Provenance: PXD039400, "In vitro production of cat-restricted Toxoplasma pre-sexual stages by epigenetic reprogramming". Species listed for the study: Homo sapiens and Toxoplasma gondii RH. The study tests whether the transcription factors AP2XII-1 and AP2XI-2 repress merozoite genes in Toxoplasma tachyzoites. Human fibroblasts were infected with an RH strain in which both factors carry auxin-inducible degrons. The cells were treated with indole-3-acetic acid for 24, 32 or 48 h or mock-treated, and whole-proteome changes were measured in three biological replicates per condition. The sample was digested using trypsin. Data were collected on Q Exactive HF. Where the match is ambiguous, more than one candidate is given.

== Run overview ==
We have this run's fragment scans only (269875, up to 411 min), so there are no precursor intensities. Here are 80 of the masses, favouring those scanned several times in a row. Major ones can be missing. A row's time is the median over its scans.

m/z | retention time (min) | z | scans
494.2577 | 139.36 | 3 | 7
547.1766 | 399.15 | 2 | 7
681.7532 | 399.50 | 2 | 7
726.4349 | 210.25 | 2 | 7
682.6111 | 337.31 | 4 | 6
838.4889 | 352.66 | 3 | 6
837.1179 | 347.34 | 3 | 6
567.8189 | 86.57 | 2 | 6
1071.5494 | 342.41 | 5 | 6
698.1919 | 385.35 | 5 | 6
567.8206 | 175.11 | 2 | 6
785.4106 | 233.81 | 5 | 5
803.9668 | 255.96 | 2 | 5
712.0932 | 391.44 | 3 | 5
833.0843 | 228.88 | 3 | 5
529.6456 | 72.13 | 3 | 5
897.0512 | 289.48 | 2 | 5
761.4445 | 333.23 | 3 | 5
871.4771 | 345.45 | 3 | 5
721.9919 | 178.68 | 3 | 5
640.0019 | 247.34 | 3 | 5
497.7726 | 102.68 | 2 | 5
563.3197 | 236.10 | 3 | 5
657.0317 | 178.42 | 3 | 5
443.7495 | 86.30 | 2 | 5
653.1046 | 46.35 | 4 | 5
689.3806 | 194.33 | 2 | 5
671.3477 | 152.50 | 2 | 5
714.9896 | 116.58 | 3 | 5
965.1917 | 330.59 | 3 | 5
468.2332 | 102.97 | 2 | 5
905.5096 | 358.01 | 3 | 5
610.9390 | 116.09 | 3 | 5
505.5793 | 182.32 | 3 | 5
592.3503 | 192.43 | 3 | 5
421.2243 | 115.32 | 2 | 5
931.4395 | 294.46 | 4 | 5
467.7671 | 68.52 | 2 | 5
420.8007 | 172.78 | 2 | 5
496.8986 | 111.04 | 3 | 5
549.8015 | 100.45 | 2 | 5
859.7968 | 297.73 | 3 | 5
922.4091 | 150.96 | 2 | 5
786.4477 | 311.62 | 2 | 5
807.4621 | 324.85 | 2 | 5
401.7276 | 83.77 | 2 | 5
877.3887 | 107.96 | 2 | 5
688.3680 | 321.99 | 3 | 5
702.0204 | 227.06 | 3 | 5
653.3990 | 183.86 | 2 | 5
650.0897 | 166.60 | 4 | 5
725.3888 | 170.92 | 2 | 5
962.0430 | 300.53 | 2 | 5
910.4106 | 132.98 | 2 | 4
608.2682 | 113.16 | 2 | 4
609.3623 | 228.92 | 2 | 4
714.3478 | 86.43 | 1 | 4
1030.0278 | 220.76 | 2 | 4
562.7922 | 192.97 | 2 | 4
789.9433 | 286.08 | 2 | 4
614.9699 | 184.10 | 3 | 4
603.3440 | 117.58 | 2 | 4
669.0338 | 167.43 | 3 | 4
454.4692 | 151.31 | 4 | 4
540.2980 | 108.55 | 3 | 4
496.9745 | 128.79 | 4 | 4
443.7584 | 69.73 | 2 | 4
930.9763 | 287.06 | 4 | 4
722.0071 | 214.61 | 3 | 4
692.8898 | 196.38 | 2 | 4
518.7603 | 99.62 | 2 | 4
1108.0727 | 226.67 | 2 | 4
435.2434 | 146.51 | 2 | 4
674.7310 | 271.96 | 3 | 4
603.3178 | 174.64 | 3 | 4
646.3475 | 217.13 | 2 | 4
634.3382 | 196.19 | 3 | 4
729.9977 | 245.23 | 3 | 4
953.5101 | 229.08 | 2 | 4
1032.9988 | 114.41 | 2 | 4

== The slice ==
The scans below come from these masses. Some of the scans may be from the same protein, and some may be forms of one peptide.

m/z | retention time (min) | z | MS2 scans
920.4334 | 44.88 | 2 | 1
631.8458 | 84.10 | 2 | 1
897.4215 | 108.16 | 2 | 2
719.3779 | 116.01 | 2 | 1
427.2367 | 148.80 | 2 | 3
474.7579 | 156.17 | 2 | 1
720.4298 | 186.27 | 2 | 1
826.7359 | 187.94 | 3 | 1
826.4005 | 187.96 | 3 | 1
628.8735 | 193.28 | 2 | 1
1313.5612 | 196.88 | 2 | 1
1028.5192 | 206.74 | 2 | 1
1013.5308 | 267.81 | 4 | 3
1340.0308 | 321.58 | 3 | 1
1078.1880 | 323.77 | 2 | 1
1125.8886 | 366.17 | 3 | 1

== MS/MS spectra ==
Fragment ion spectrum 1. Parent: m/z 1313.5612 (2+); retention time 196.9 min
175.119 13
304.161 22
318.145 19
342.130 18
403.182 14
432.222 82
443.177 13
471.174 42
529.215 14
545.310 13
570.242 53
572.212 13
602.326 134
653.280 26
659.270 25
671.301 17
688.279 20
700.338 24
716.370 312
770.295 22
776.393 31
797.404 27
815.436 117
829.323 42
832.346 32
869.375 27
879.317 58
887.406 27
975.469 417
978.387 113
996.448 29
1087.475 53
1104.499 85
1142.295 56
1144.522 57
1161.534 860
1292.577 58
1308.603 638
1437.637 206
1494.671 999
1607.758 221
Best candidate: unknown

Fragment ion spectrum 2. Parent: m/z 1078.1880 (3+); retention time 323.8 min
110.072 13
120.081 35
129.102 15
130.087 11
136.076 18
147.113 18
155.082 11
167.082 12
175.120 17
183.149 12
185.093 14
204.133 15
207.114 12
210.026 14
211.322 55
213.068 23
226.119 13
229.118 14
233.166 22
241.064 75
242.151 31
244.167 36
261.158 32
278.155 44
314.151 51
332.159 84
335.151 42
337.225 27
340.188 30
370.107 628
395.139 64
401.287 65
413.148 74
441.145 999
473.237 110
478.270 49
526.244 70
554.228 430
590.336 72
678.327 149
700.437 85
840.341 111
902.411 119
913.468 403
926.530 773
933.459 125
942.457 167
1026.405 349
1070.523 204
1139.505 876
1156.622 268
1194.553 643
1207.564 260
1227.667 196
Best candidate: DIEESEHWIPLETFYDAETPEALDIIR selected as M+1 90%
Source protein: SIN-like domain-containing protein (BN1205_081710, A0A0F7UZX9, Toxoplasma gondii)
Ion assignments: 110.072 is imm. H, 120.081 is imm. F, 136.076 is imm. Y, 175.120 is y1, 229.118 is b2, 340.188 is int. PLE, 401.287 is y3, 700.437 is y6, 840.341 is b7, 926.530 is y8, 1026.405 is b8, 1139.505 is b9, 1156.622 is y10, 1227.667 is y11

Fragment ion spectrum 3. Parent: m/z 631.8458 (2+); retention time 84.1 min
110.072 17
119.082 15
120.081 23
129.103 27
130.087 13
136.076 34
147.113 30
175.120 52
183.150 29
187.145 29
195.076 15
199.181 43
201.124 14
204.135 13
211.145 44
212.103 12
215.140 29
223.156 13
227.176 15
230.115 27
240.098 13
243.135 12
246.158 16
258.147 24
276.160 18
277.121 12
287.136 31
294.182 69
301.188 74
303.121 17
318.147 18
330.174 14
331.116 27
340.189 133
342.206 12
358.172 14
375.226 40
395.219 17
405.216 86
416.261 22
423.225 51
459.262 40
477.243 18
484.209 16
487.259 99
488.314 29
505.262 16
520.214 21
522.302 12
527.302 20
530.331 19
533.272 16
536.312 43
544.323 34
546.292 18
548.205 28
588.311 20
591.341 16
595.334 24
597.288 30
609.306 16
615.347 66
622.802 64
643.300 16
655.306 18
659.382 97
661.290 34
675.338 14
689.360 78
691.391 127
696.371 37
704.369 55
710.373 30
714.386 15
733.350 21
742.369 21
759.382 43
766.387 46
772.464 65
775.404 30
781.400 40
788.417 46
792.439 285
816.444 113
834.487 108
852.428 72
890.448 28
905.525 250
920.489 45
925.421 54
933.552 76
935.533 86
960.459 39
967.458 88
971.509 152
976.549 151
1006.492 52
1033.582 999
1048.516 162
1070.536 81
Best candidate: TQGALTFQQLR 99%
Source protein: SIN-like domain-containing protein (BN1205_081710, A0A0F7UZX9, Toxoplasma gondii)
Ion assignments: 120.081 is imm. F, 175.120 is y1, 212.103 is b2-H2O, 230.115 is b2, 287.136 is b3, 358.172 is b4, 416.261 is y3, 544.323 is y4, 691.391 is y5, 775.404 is y6-NH3, 792.439 is y6, 905.525 is y7, 1033.582 is y9

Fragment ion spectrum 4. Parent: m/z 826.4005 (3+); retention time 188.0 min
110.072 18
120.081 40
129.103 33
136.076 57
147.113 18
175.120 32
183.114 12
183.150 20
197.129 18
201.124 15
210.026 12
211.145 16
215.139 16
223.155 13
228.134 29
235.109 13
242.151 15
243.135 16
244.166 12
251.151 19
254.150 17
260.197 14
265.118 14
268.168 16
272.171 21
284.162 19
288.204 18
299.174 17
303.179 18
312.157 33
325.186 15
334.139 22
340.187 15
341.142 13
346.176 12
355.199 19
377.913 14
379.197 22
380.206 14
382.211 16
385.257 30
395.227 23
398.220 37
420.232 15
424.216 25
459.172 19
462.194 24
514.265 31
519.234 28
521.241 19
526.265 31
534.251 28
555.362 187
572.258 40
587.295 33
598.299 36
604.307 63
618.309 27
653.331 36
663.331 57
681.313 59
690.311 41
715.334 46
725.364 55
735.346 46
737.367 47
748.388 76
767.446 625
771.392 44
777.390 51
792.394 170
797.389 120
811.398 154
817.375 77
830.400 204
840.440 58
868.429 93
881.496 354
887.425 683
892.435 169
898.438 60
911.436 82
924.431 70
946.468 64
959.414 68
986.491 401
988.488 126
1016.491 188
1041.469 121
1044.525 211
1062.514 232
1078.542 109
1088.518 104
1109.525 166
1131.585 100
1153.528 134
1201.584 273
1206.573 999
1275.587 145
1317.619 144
Best candidate: VDDELKSVMAEESYNPDGLLPR 90%
Source protein: Delta-aminolevulinic acid dehydratase (BN1205_057160, B9QJ12, Toxoplasma gondii)
Ion assignments: 136.076 is imm. Y, 175.120 is y1, 272.171 is y2, 385.257 is y3, 459.172 is b4, 514.265 is y9-NH3 2+, 555.362 is y5, 572.258 is b5, 767.446 is y7, 868.429 is b8-H2O, 881.496 is y8, 1088.518 is b10, 1131.585 is y10
Probably mixed in: LNATNIELATVQPGQNFHMFTK (3+, m/z 825.42): 147.113 is y1, 228.134 is b2, 299.174 is b3, 395.227 is y3, 663.331 is y5, 1109.525 is y9, 1206.573 is y10

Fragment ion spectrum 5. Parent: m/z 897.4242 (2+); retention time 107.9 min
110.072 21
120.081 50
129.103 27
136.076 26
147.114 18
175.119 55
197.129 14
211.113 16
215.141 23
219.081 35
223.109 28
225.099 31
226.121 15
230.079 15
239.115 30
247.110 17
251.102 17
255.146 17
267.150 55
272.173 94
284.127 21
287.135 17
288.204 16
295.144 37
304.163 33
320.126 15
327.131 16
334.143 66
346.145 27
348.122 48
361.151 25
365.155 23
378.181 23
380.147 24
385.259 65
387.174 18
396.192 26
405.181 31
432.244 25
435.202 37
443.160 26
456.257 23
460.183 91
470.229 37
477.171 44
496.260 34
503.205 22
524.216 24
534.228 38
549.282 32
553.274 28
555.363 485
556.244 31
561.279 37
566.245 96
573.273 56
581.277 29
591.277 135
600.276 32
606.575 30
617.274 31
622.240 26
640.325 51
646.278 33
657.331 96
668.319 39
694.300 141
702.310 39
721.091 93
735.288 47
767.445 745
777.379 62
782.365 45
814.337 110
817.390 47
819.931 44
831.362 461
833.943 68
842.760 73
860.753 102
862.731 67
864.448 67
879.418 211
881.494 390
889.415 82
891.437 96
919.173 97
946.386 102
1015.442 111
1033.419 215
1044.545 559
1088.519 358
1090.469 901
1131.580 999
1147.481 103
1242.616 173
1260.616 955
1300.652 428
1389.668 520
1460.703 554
Compared with scan 4, the neutral mass is about 683.35 Da lighter. The peaks in common include that scan's y1, y2, y3, y5, y7, y8 and y10. Moved by the same mass: scan 4's b10 to 405.181 (b4 here).
Best candidate: SVM(ox)AEESYNPDGLLPR 99%
Source protein: Delta-aminolevulinic acid dehydratase (BN1205_057160, B9QJ12, Toxoplasma gondii)
Ion assignments: 136.076 is imm. Y, 175.119 is y1, 219.081 is int. M(ox)A, 223.109 is int. SY-CO, 247.110 is int. VM(ox), 251.102 is int. SY, 255.146 is y2-NH3, 272.173 is y2, 327.131 is int. NPD, 334.143 is b3, 348.122 is int. M(ox)AE, 380.147 is int. ESY, 385.259 is y3, 387.174 is b4-H2O, 405.181 is b4, 432.244 is y8-H2O 2+, 470.229 is b5-CH4SO, 534.228 is b5, 555.363 is y5, 767.445 is y7, 864.448 is y8-NH3, 881.494 is y8, 1044.545 is y9, 1131.580 is y10, 1242.616 is y11-H2O, 1260.616 is y11, 1389.668 is y12, 1460.703 is y13

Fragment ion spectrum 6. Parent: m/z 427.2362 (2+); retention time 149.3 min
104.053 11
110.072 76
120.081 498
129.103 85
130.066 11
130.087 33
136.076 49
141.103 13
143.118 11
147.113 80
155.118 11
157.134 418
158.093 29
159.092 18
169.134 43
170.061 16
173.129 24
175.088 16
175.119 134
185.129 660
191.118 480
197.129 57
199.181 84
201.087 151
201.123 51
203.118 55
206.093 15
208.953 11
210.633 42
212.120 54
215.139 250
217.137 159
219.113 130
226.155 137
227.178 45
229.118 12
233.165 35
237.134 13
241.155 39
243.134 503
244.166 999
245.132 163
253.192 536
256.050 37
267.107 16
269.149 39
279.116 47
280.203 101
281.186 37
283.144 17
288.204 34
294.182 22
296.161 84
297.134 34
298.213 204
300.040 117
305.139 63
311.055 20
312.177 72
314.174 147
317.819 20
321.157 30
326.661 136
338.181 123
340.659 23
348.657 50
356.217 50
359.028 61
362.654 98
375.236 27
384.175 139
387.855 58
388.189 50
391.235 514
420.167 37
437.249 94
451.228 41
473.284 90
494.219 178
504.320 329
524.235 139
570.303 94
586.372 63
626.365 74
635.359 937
Best candidate: AFMLFPK 99%
Source protein: Delta-aminolevulinic acid dehydratase (BN1205_057160, B9QJ12, Toxoplasma gondii)
Ion assignments: 104.053 is imm. M, 120.081 is imm. F, 129.103 is y1-H2O, 130.087 is y1-NH3, 147.113 is y1, 191.118 is a2, 219.113 is b2, 226.155 is y2-H2O, 244.166 is y2, 391.235 is y3, 504.320 is y4, 635.359 is y5

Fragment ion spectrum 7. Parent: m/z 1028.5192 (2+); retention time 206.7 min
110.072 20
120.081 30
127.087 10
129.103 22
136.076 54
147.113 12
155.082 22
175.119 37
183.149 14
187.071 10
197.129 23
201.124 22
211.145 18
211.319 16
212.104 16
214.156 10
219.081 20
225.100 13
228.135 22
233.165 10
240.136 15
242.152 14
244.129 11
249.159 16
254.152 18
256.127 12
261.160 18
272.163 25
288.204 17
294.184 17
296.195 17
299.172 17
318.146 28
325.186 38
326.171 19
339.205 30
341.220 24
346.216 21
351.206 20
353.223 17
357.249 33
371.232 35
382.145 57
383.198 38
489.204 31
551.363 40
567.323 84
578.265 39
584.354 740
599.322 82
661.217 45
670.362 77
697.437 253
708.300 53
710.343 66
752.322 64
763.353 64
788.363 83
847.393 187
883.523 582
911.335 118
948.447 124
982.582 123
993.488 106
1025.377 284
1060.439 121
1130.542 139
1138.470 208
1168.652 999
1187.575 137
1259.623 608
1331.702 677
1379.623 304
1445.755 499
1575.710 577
Best candidate: GPLDNNNYGEVWLPIQAR 99%
Source protein: Delta-aminolevulinic acid dehydratase (BN1205_057160, B9QJ12, Toxoplasma gondii)
Ion assignments: 127.087 is a2, 136.076 is imm. Y, 155.082 is b2, 175.119 is y1, 183.149 is int. PL-CO, 187.071 is int. GE, 211.145 is int. PL, 214.156 is int. IQ-CO, 242.152 is int. IQ, 326.171 is int. PLD, 339.205 is int. PIQ, 383.198 is b4, 567.323 is y5-NH3, 584.354 is y5, 697.437 is y6, 708.300 is b7-NH3, 883.523 is y7, 982.582 is y8, 1168.652 is y10, 1331.702 is y11, 1445.755 is y12

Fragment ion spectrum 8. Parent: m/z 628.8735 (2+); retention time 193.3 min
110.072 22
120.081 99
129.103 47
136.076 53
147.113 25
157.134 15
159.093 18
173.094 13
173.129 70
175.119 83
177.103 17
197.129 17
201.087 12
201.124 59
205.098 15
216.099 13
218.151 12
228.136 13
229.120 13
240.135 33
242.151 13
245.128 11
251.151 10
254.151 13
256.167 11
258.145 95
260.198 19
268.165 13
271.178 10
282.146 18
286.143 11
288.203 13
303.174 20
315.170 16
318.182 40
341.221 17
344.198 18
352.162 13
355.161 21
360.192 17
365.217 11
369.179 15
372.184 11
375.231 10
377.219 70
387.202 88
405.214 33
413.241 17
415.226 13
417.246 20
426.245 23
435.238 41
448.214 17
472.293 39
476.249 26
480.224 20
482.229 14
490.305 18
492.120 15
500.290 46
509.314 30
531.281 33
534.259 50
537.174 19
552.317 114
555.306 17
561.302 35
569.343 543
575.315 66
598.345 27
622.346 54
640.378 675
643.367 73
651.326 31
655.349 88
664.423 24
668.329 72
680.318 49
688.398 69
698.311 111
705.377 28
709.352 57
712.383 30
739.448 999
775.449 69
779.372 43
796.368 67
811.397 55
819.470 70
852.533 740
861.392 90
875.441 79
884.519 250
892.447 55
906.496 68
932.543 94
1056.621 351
Best candidate: SLGFLVAPPLSR 99%
Source protein: Delta-aminolevulinic acid dehydratase (BN1205_057160, B9QJ12, Toxoplasma gondii)
Ion assignments: 120.081 is imm. F, 173.129 is a2, 175.119 is y1, 177.103 is int. GF-CO, 201.124 is b2, 205.098 is int. GF, 240.135 is b3-H2O, 258.145 is b3, 268.165 is int. VAP, 318.182 is int. LGF, 365.217 is int. VAPP, 377.219 is a4, 387.202 is b4-H2O, 405.214 is b4, 472.293 is y4, 500.290 is b5-H2O, 552.317 is y5-NH3, 569.343 is y5, 640.378 is y6, 688.398 is b7, 739.448 is y7, 852.533 is y8, 1056.621 is y10

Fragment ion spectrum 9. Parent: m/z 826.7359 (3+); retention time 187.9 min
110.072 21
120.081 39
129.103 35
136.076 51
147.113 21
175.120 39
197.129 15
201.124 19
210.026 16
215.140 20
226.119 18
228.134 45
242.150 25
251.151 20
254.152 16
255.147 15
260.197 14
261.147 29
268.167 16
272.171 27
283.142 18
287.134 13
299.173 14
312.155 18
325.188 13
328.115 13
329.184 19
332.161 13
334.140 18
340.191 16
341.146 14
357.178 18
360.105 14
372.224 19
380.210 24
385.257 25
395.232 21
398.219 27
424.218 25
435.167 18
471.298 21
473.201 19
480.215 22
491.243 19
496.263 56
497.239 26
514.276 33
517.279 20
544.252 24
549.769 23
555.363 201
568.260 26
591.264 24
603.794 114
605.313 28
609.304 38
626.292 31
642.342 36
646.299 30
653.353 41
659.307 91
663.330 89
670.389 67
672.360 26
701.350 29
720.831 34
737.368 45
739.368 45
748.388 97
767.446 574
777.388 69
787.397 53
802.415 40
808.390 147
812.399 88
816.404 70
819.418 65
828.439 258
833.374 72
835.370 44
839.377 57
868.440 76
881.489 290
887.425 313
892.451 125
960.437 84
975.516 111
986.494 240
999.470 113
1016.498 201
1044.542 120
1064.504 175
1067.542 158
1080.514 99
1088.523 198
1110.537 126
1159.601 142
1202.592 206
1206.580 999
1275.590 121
Best candidate: VDDELKSVMAEESYNPDGLLPR selected as M+1 90%
Source protein: Delta-aminolevulinic acid dehydratase (BN1205_057160, B9QJ12, Toxoplasma gondii)
Ion assignments: 136.076 is imm. Y, 175.120 is y1, 255.147 is y2-NH3, 272.171 is y2, 360.105 is int. DDE, 385.257 is y3, 555.363 is y5, 653.353 is y6-NH3, 670.389 is y6, 767.446 is y7, 787.397 is b7, 868.440 is b8-H2O, 881.489 is y8, 999.470 is b9-H2O, 1044.542 is y9, 1088.523 is b10

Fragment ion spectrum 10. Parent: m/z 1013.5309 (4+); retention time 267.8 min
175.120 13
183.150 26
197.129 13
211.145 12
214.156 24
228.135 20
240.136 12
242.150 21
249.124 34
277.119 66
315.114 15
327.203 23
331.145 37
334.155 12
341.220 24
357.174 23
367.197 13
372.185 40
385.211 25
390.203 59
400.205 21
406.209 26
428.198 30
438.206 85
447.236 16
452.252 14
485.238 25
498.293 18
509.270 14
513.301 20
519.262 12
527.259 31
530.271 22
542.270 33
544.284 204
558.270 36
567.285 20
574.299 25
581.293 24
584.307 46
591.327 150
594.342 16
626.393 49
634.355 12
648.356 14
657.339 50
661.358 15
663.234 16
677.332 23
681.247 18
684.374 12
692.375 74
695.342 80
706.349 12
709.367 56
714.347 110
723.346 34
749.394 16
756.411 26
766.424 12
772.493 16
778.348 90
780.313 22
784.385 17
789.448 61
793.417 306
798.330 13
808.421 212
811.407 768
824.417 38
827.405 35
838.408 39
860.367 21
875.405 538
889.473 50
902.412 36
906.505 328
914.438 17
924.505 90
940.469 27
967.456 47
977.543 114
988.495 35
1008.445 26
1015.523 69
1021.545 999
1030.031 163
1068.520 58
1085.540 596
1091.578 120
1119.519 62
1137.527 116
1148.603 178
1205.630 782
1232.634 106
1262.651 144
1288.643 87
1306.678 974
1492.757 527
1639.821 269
Best candidate: QLVQENLVKPSSLIYPLFVHDEETSVPIPSM(ox)PGQSR 90%
Source protein: Delta-aminolevulinic acid dehydratase (BN1205_057160, B9QJ12, Toxoplasma gondii)
Ion assignments: 175.120 is y1, 214.156 is a2, 242.150 is b2, 327.203 is int. NLV, 341.220 is b3, 385.211 is int. PSSL, 390.203 is y3, 406.209 is y8-CH4SO 2+, 438.206 is y8 2+, 447.236 is y4, 452.252 is b4-NH3, 485.238 is int. QENL, 498.293 is int. PSSLI, 527.259 is y5-NH3, 544.284 is y5, 581.293 is b5-NH3, 584.307 is y11-NH3 2+, 594.342 is int. PLFVH, 661.358 is int. PSSLIY, 695.342 is b6-NH3, 709.367 is int. PLFVHD, 778.348 is y7, 808.421 is b7-NH3, 811.407 is y8-CH4SO, 875.405 is y8, 906.505 is b8-H2O, 924.505 is b8, 988.495 is y9, 1021.545 is y10-CH4SO, 1068.520 is y10-NH3, 1085.540 is y10

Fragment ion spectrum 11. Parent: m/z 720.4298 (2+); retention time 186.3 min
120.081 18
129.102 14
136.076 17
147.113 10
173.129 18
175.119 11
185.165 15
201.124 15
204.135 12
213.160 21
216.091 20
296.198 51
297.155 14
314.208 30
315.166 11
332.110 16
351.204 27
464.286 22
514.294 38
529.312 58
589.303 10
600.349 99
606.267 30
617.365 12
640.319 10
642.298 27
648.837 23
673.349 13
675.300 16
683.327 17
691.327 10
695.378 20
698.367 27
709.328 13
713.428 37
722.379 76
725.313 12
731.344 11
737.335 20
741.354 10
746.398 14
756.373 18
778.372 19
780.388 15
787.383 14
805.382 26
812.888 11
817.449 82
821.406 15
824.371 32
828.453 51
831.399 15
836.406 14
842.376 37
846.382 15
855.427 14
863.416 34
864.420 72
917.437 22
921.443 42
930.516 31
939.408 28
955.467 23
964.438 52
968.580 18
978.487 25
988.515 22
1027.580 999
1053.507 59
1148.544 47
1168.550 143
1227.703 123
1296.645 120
Best candidate: LVTVPIAESELLR 99%
Source protein: SIN-like domain-containing protein (BN1205_081710, A0A0F7UZX9, Toxoplasma gondii)
Ion assignments: 173.129 is int. VT-CO, 175.119 is y1, 185.165 is a2, 201.124 is int. VT, 213.160 is b2, 296.198 is b3-H2O, 314.208 is b3, 514.294 is y9 2+, 617.365 is y5, 746.398 is y6, 817.449 is y7, 1027.580 is y9, 1227.703 is y11
Probably mixed in: EHINLGC(cam)DMDFDIAGPSIR (3+, m/z 720.67): 529.312 is y5, 600.349 is y6, 713.428 is y7, 824.371 is b7

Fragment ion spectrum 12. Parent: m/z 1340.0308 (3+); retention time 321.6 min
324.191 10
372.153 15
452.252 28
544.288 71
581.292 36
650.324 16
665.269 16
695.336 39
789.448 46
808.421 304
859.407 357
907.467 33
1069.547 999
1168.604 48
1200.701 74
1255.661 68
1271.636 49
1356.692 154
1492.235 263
Best candidate: (pyro)-QLVQENLVKPSSLIYPLFVHDEETSVPIPSMPGQSR 90%
Source protein: Delta-aminolevulinic acid dehydratase (BN1205_057160, B9QJ12, Toxoplasma gondii)
Ion assignments: 324.191 is b3, 372.153 is int. QEN, 452.252 is b4, 544.288 is y5, 581.292 is b5, 695.336 is b6, 808.421 is b7, 859.407 is y8, 1069.547 is y10, 1168.604 is y11, 1356.692 is y13, 1492.235 is y27 2+

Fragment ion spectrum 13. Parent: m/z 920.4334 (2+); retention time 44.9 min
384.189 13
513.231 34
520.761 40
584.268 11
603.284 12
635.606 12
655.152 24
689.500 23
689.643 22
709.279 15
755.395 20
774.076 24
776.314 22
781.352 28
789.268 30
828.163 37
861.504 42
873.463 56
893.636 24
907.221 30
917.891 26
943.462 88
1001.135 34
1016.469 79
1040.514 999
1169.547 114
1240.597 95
Best candidate: SEAPSGAAEPPQGESAAGAR 60%
Source protein: SIN-like domain-containing protein (BN1205_081710, A0A0F7UZX9, Toxoplasma gondii), if the peptide is right
Ion assignments: 384.189 is int. PSGAA, 513.231 is int. PSGAAE, 520.761 is y11 2+, 943.462 is y10, 1040.514 is y11, 1169.547 is y12, 1240.597 is y13

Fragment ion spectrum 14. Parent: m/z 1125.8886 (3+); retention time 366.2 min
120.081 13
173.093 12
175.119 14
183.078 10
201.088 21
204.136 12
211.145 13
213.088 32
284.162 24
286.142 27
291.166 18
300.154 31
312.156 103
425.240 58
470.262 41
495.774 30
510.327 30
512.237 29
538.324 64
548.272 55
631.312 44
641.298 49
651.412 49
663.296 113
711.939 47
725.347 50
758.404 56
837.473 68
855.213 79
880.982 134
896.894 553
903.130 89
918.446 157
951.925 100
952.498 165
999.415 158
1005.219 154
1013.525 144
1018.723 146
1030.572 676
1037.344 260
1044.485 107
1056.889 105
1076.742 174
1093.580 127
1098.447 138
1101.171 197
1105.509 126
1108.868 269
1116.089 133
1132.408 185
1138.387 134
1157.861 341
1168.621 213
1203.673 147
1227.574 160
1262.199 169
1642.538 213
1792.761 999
Best candidate: EAFPDVLLLADVALDPYSSMGHDGVVDEQSGK selected as M+1 90%
Source protein: Delta-aminolevulinic acid dehydratase (BN1205_057160, B9QJ12, Toxoplasma gondii)
Ion assignments: 120.081 is imm. F, 173.093 is a2, 183.078 is b2-H2O, 201.088 is b2, 204.136 is y2, 286.142 is int. ADV, 291.166 is y3, 300.154 is int. LAD, 312.156 is int. PDV, 425.240 is int. PDVL, 538.324 is int. PDVLL, 548.272 is y5, 641.298 is b6-H2O, 651.412 is int. PDVLLL, 663.296 is y6, 896.894 is y17 2+, 918.446 is y9, 1227.574 is y12, 1792.761 is y17

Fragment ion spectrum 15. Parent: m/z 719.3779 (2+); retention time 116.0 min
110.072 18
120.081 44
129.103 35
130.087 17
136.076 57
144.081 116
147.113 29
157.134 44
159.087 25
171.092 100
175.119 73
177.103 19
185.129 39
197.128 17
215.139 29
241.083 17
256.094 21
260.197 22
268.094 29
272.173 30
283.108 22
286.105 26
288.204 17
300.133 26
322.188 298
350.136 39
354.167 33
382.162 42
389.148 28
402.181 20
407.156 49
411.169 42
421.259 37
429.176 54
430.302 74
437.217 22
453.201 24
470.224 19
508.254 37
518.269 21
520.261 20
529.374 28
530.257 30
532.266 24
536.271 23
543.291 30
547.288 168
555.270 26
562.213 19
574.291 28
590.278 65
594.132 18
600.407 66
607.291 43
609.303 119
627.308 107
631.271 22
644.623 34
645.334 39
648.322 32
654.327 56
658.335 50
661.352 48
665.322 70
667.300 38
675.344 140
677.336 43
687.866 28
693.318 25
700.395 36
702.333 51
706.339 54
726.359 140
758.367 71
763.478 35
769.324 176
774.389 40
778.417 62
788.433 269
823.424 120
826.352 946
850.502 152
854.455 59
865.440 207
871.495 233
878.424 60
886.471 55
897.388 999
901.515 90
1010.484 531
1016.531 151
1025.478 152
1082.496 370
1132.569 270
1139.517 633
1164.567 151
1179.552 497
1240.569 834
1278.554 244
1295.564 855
Best candidate: ALAGDC(cam)SYAVGILK 90%
Source protein: SIN-like domain-containing protein (BN1205_081710, A0A0F7UZX9, Toxoplasma gondii)
Ion assignments: 129.103 is y1-H2O, 130.087 is y1-NH3, 136.076 is imm. Y, 147.113 is y1, 157.134 is a2, 185.129 is b2, 260.197 is y2, 430.302 is y4, 529.374 is y5, 600.407 is y6, 627.308 is y12 2+, 675.344 is y13-NH3 2+, 763.478 is y7, 850.502 is y8, 1164.567 is y11-H2O

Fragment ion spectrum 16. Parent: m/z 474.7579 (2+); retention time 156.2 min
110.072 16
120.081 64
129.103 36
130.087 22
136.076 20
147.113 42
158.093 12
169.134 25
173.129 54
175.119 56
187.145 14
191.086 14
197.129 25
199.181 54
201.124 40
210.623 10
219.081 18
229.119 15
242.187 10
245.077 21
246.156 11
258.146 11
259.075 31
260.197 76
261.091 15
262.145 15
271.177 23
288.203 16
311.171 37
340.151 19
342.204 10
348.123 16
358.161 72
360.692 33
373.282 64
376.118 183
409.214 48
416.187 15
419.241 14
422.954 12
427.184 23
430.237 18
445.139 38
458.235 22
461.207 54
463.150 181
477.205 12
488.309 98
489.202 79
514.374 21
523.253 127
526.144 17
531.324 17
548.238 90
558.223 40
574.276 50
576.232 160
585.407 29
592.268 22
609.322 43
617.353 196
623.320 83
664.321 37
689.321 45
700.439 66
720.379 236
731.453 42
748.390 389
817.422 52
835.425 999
Best candidate: LSMEDLLK 99%
Source protein: Delta-aminolevulinic acid dehydratase (BN1205_057160, B9QJ12, Toxoplasma gondii)
Ion assignments: 129.103 is y1-H2O, 130.087 is y1-NH3, 147.113 is y1, 173.129 is a2, 191.086 is int. SM-CO, 201.124 is b2, 219.081 is int. SM, 229.119 is int. DL, 242.187 is y2-H2O, 245.077 is int. ED, 260.197 is y2, 261.091 is int. ME, 340.151 is int. EDL-H2O, 342.204 is int. DLL, 348.123 is int. SME, 358.161 is int. EDL, 373.282 is y3, 376.118 is int. MED, 409.214 is y7-H2O 2+, 461.207 is b4, 463.150 is int. SMED, 488.309 is y4, 489.202 is int. MEDL, 548.238 is a5, 558.223 is b5-H2O, 576.232 is b5, 617.353 is y5, 689.321 is b6, 748.390 is y6, 817.422 is y7-H2O, 835.425 is y7

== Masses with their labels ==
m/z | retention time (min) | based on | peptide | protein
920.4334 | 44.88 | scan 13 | SEAPSGAAEPPQGESAAGAR (uncertain) | SIN-like domain-containing protein (A0A0F7UZX9), if the peptide is right
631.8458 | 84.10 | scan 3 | TQGALTFQQLR | SIN-like domain-containing protein (A0A0F7UZX9)
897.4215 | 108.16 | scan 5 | SVM(ox)AEESYNPDGLLPR | Delta-aminolevulinic acid dehydratase (B9QJ12)
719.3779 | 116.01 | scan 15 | ALAGDC(cam)SYAVGILK | SIN-like domain-containing protein (A0A0F7UZX9)
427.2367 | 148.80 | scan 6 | AFMLFPK | Delta-aminolevulinic acid dehydratase (B9QJ12)
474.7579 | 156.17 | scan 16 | LSMEDLLK | Delta-aminolevulinic acid dehydratase (B9QJ12)
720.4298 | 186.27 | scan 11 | LVTVPIAESELLR | SIN-like domain-containing protein (A0A0F7UZX9)
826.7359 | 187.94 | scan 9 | VDDELKSVMAEESYNPDGLLPR selected as M+1 | Delta-aminolevulinic acid dehydratase (B9QJ12)
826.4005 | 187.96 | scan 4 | VDDELKSVMAEESYNPDGLLPR | Delta-aminolevulinic acid dehydratase (B9QJ12)
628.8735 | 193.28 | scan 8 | SLGFLVAPPLSR | Delta-aminolevulinic acid dehydratase (B9QJ12)
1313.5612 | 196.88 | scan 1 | unknown | -
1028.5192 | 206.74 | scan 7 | GPLDNNNYGEVWLPIQAR | Delta-aminolevulinic acid dehydratase (B9QJ12)
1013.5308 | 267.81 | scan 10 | QLVQENLVKPSSLIYPLFVHDEETSVPIPSM(ox)PGQSR | Delta-aminolevulinic acid dehydratase (B9QJ12)
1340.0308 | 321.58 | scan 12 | (pyro)-QLVQENLVKPSSLIYPLFVHDEETSVPIPSMPGQSR | Delta-aminolevulinic acid dehydratase (B9QJ12)
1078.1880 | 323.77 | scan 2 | DIEESEHWIPLETFYDAETPEALDIIR selected as M+1 | SIN-like domain-containing protein (A0A0F7UZX9)
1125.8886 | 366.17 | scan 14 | EAFPDVLLLADVALDPYSSMGHDGVVDEQSGK selected as M+1 | Delta-aminolevulinic acid dehydratase (B9QJ12)

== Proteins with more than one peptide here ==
- Scans 2, 3, 11 and 15: 4 peptides of SIN-like domain-containing protein (BN1205_081710, A0A0F7UZX9, Toxoplasma gondii). These scans cover residues 240-253, 372-398, 506-518 and 706-716 of its 836 residues. Scan 13 may belong here too.
- Scans 4, 5, 6, 7, 8, 9, 10, 12, 14 and 16: 8 peptides of Delta-aminolevulinic acid dehydratase (BN1205_057160, B9QJ12, Toxoplasma gondii). These scans cover residues 97-108, 311-328, 340-383, 395-423 and 430-461 of its 662 residues.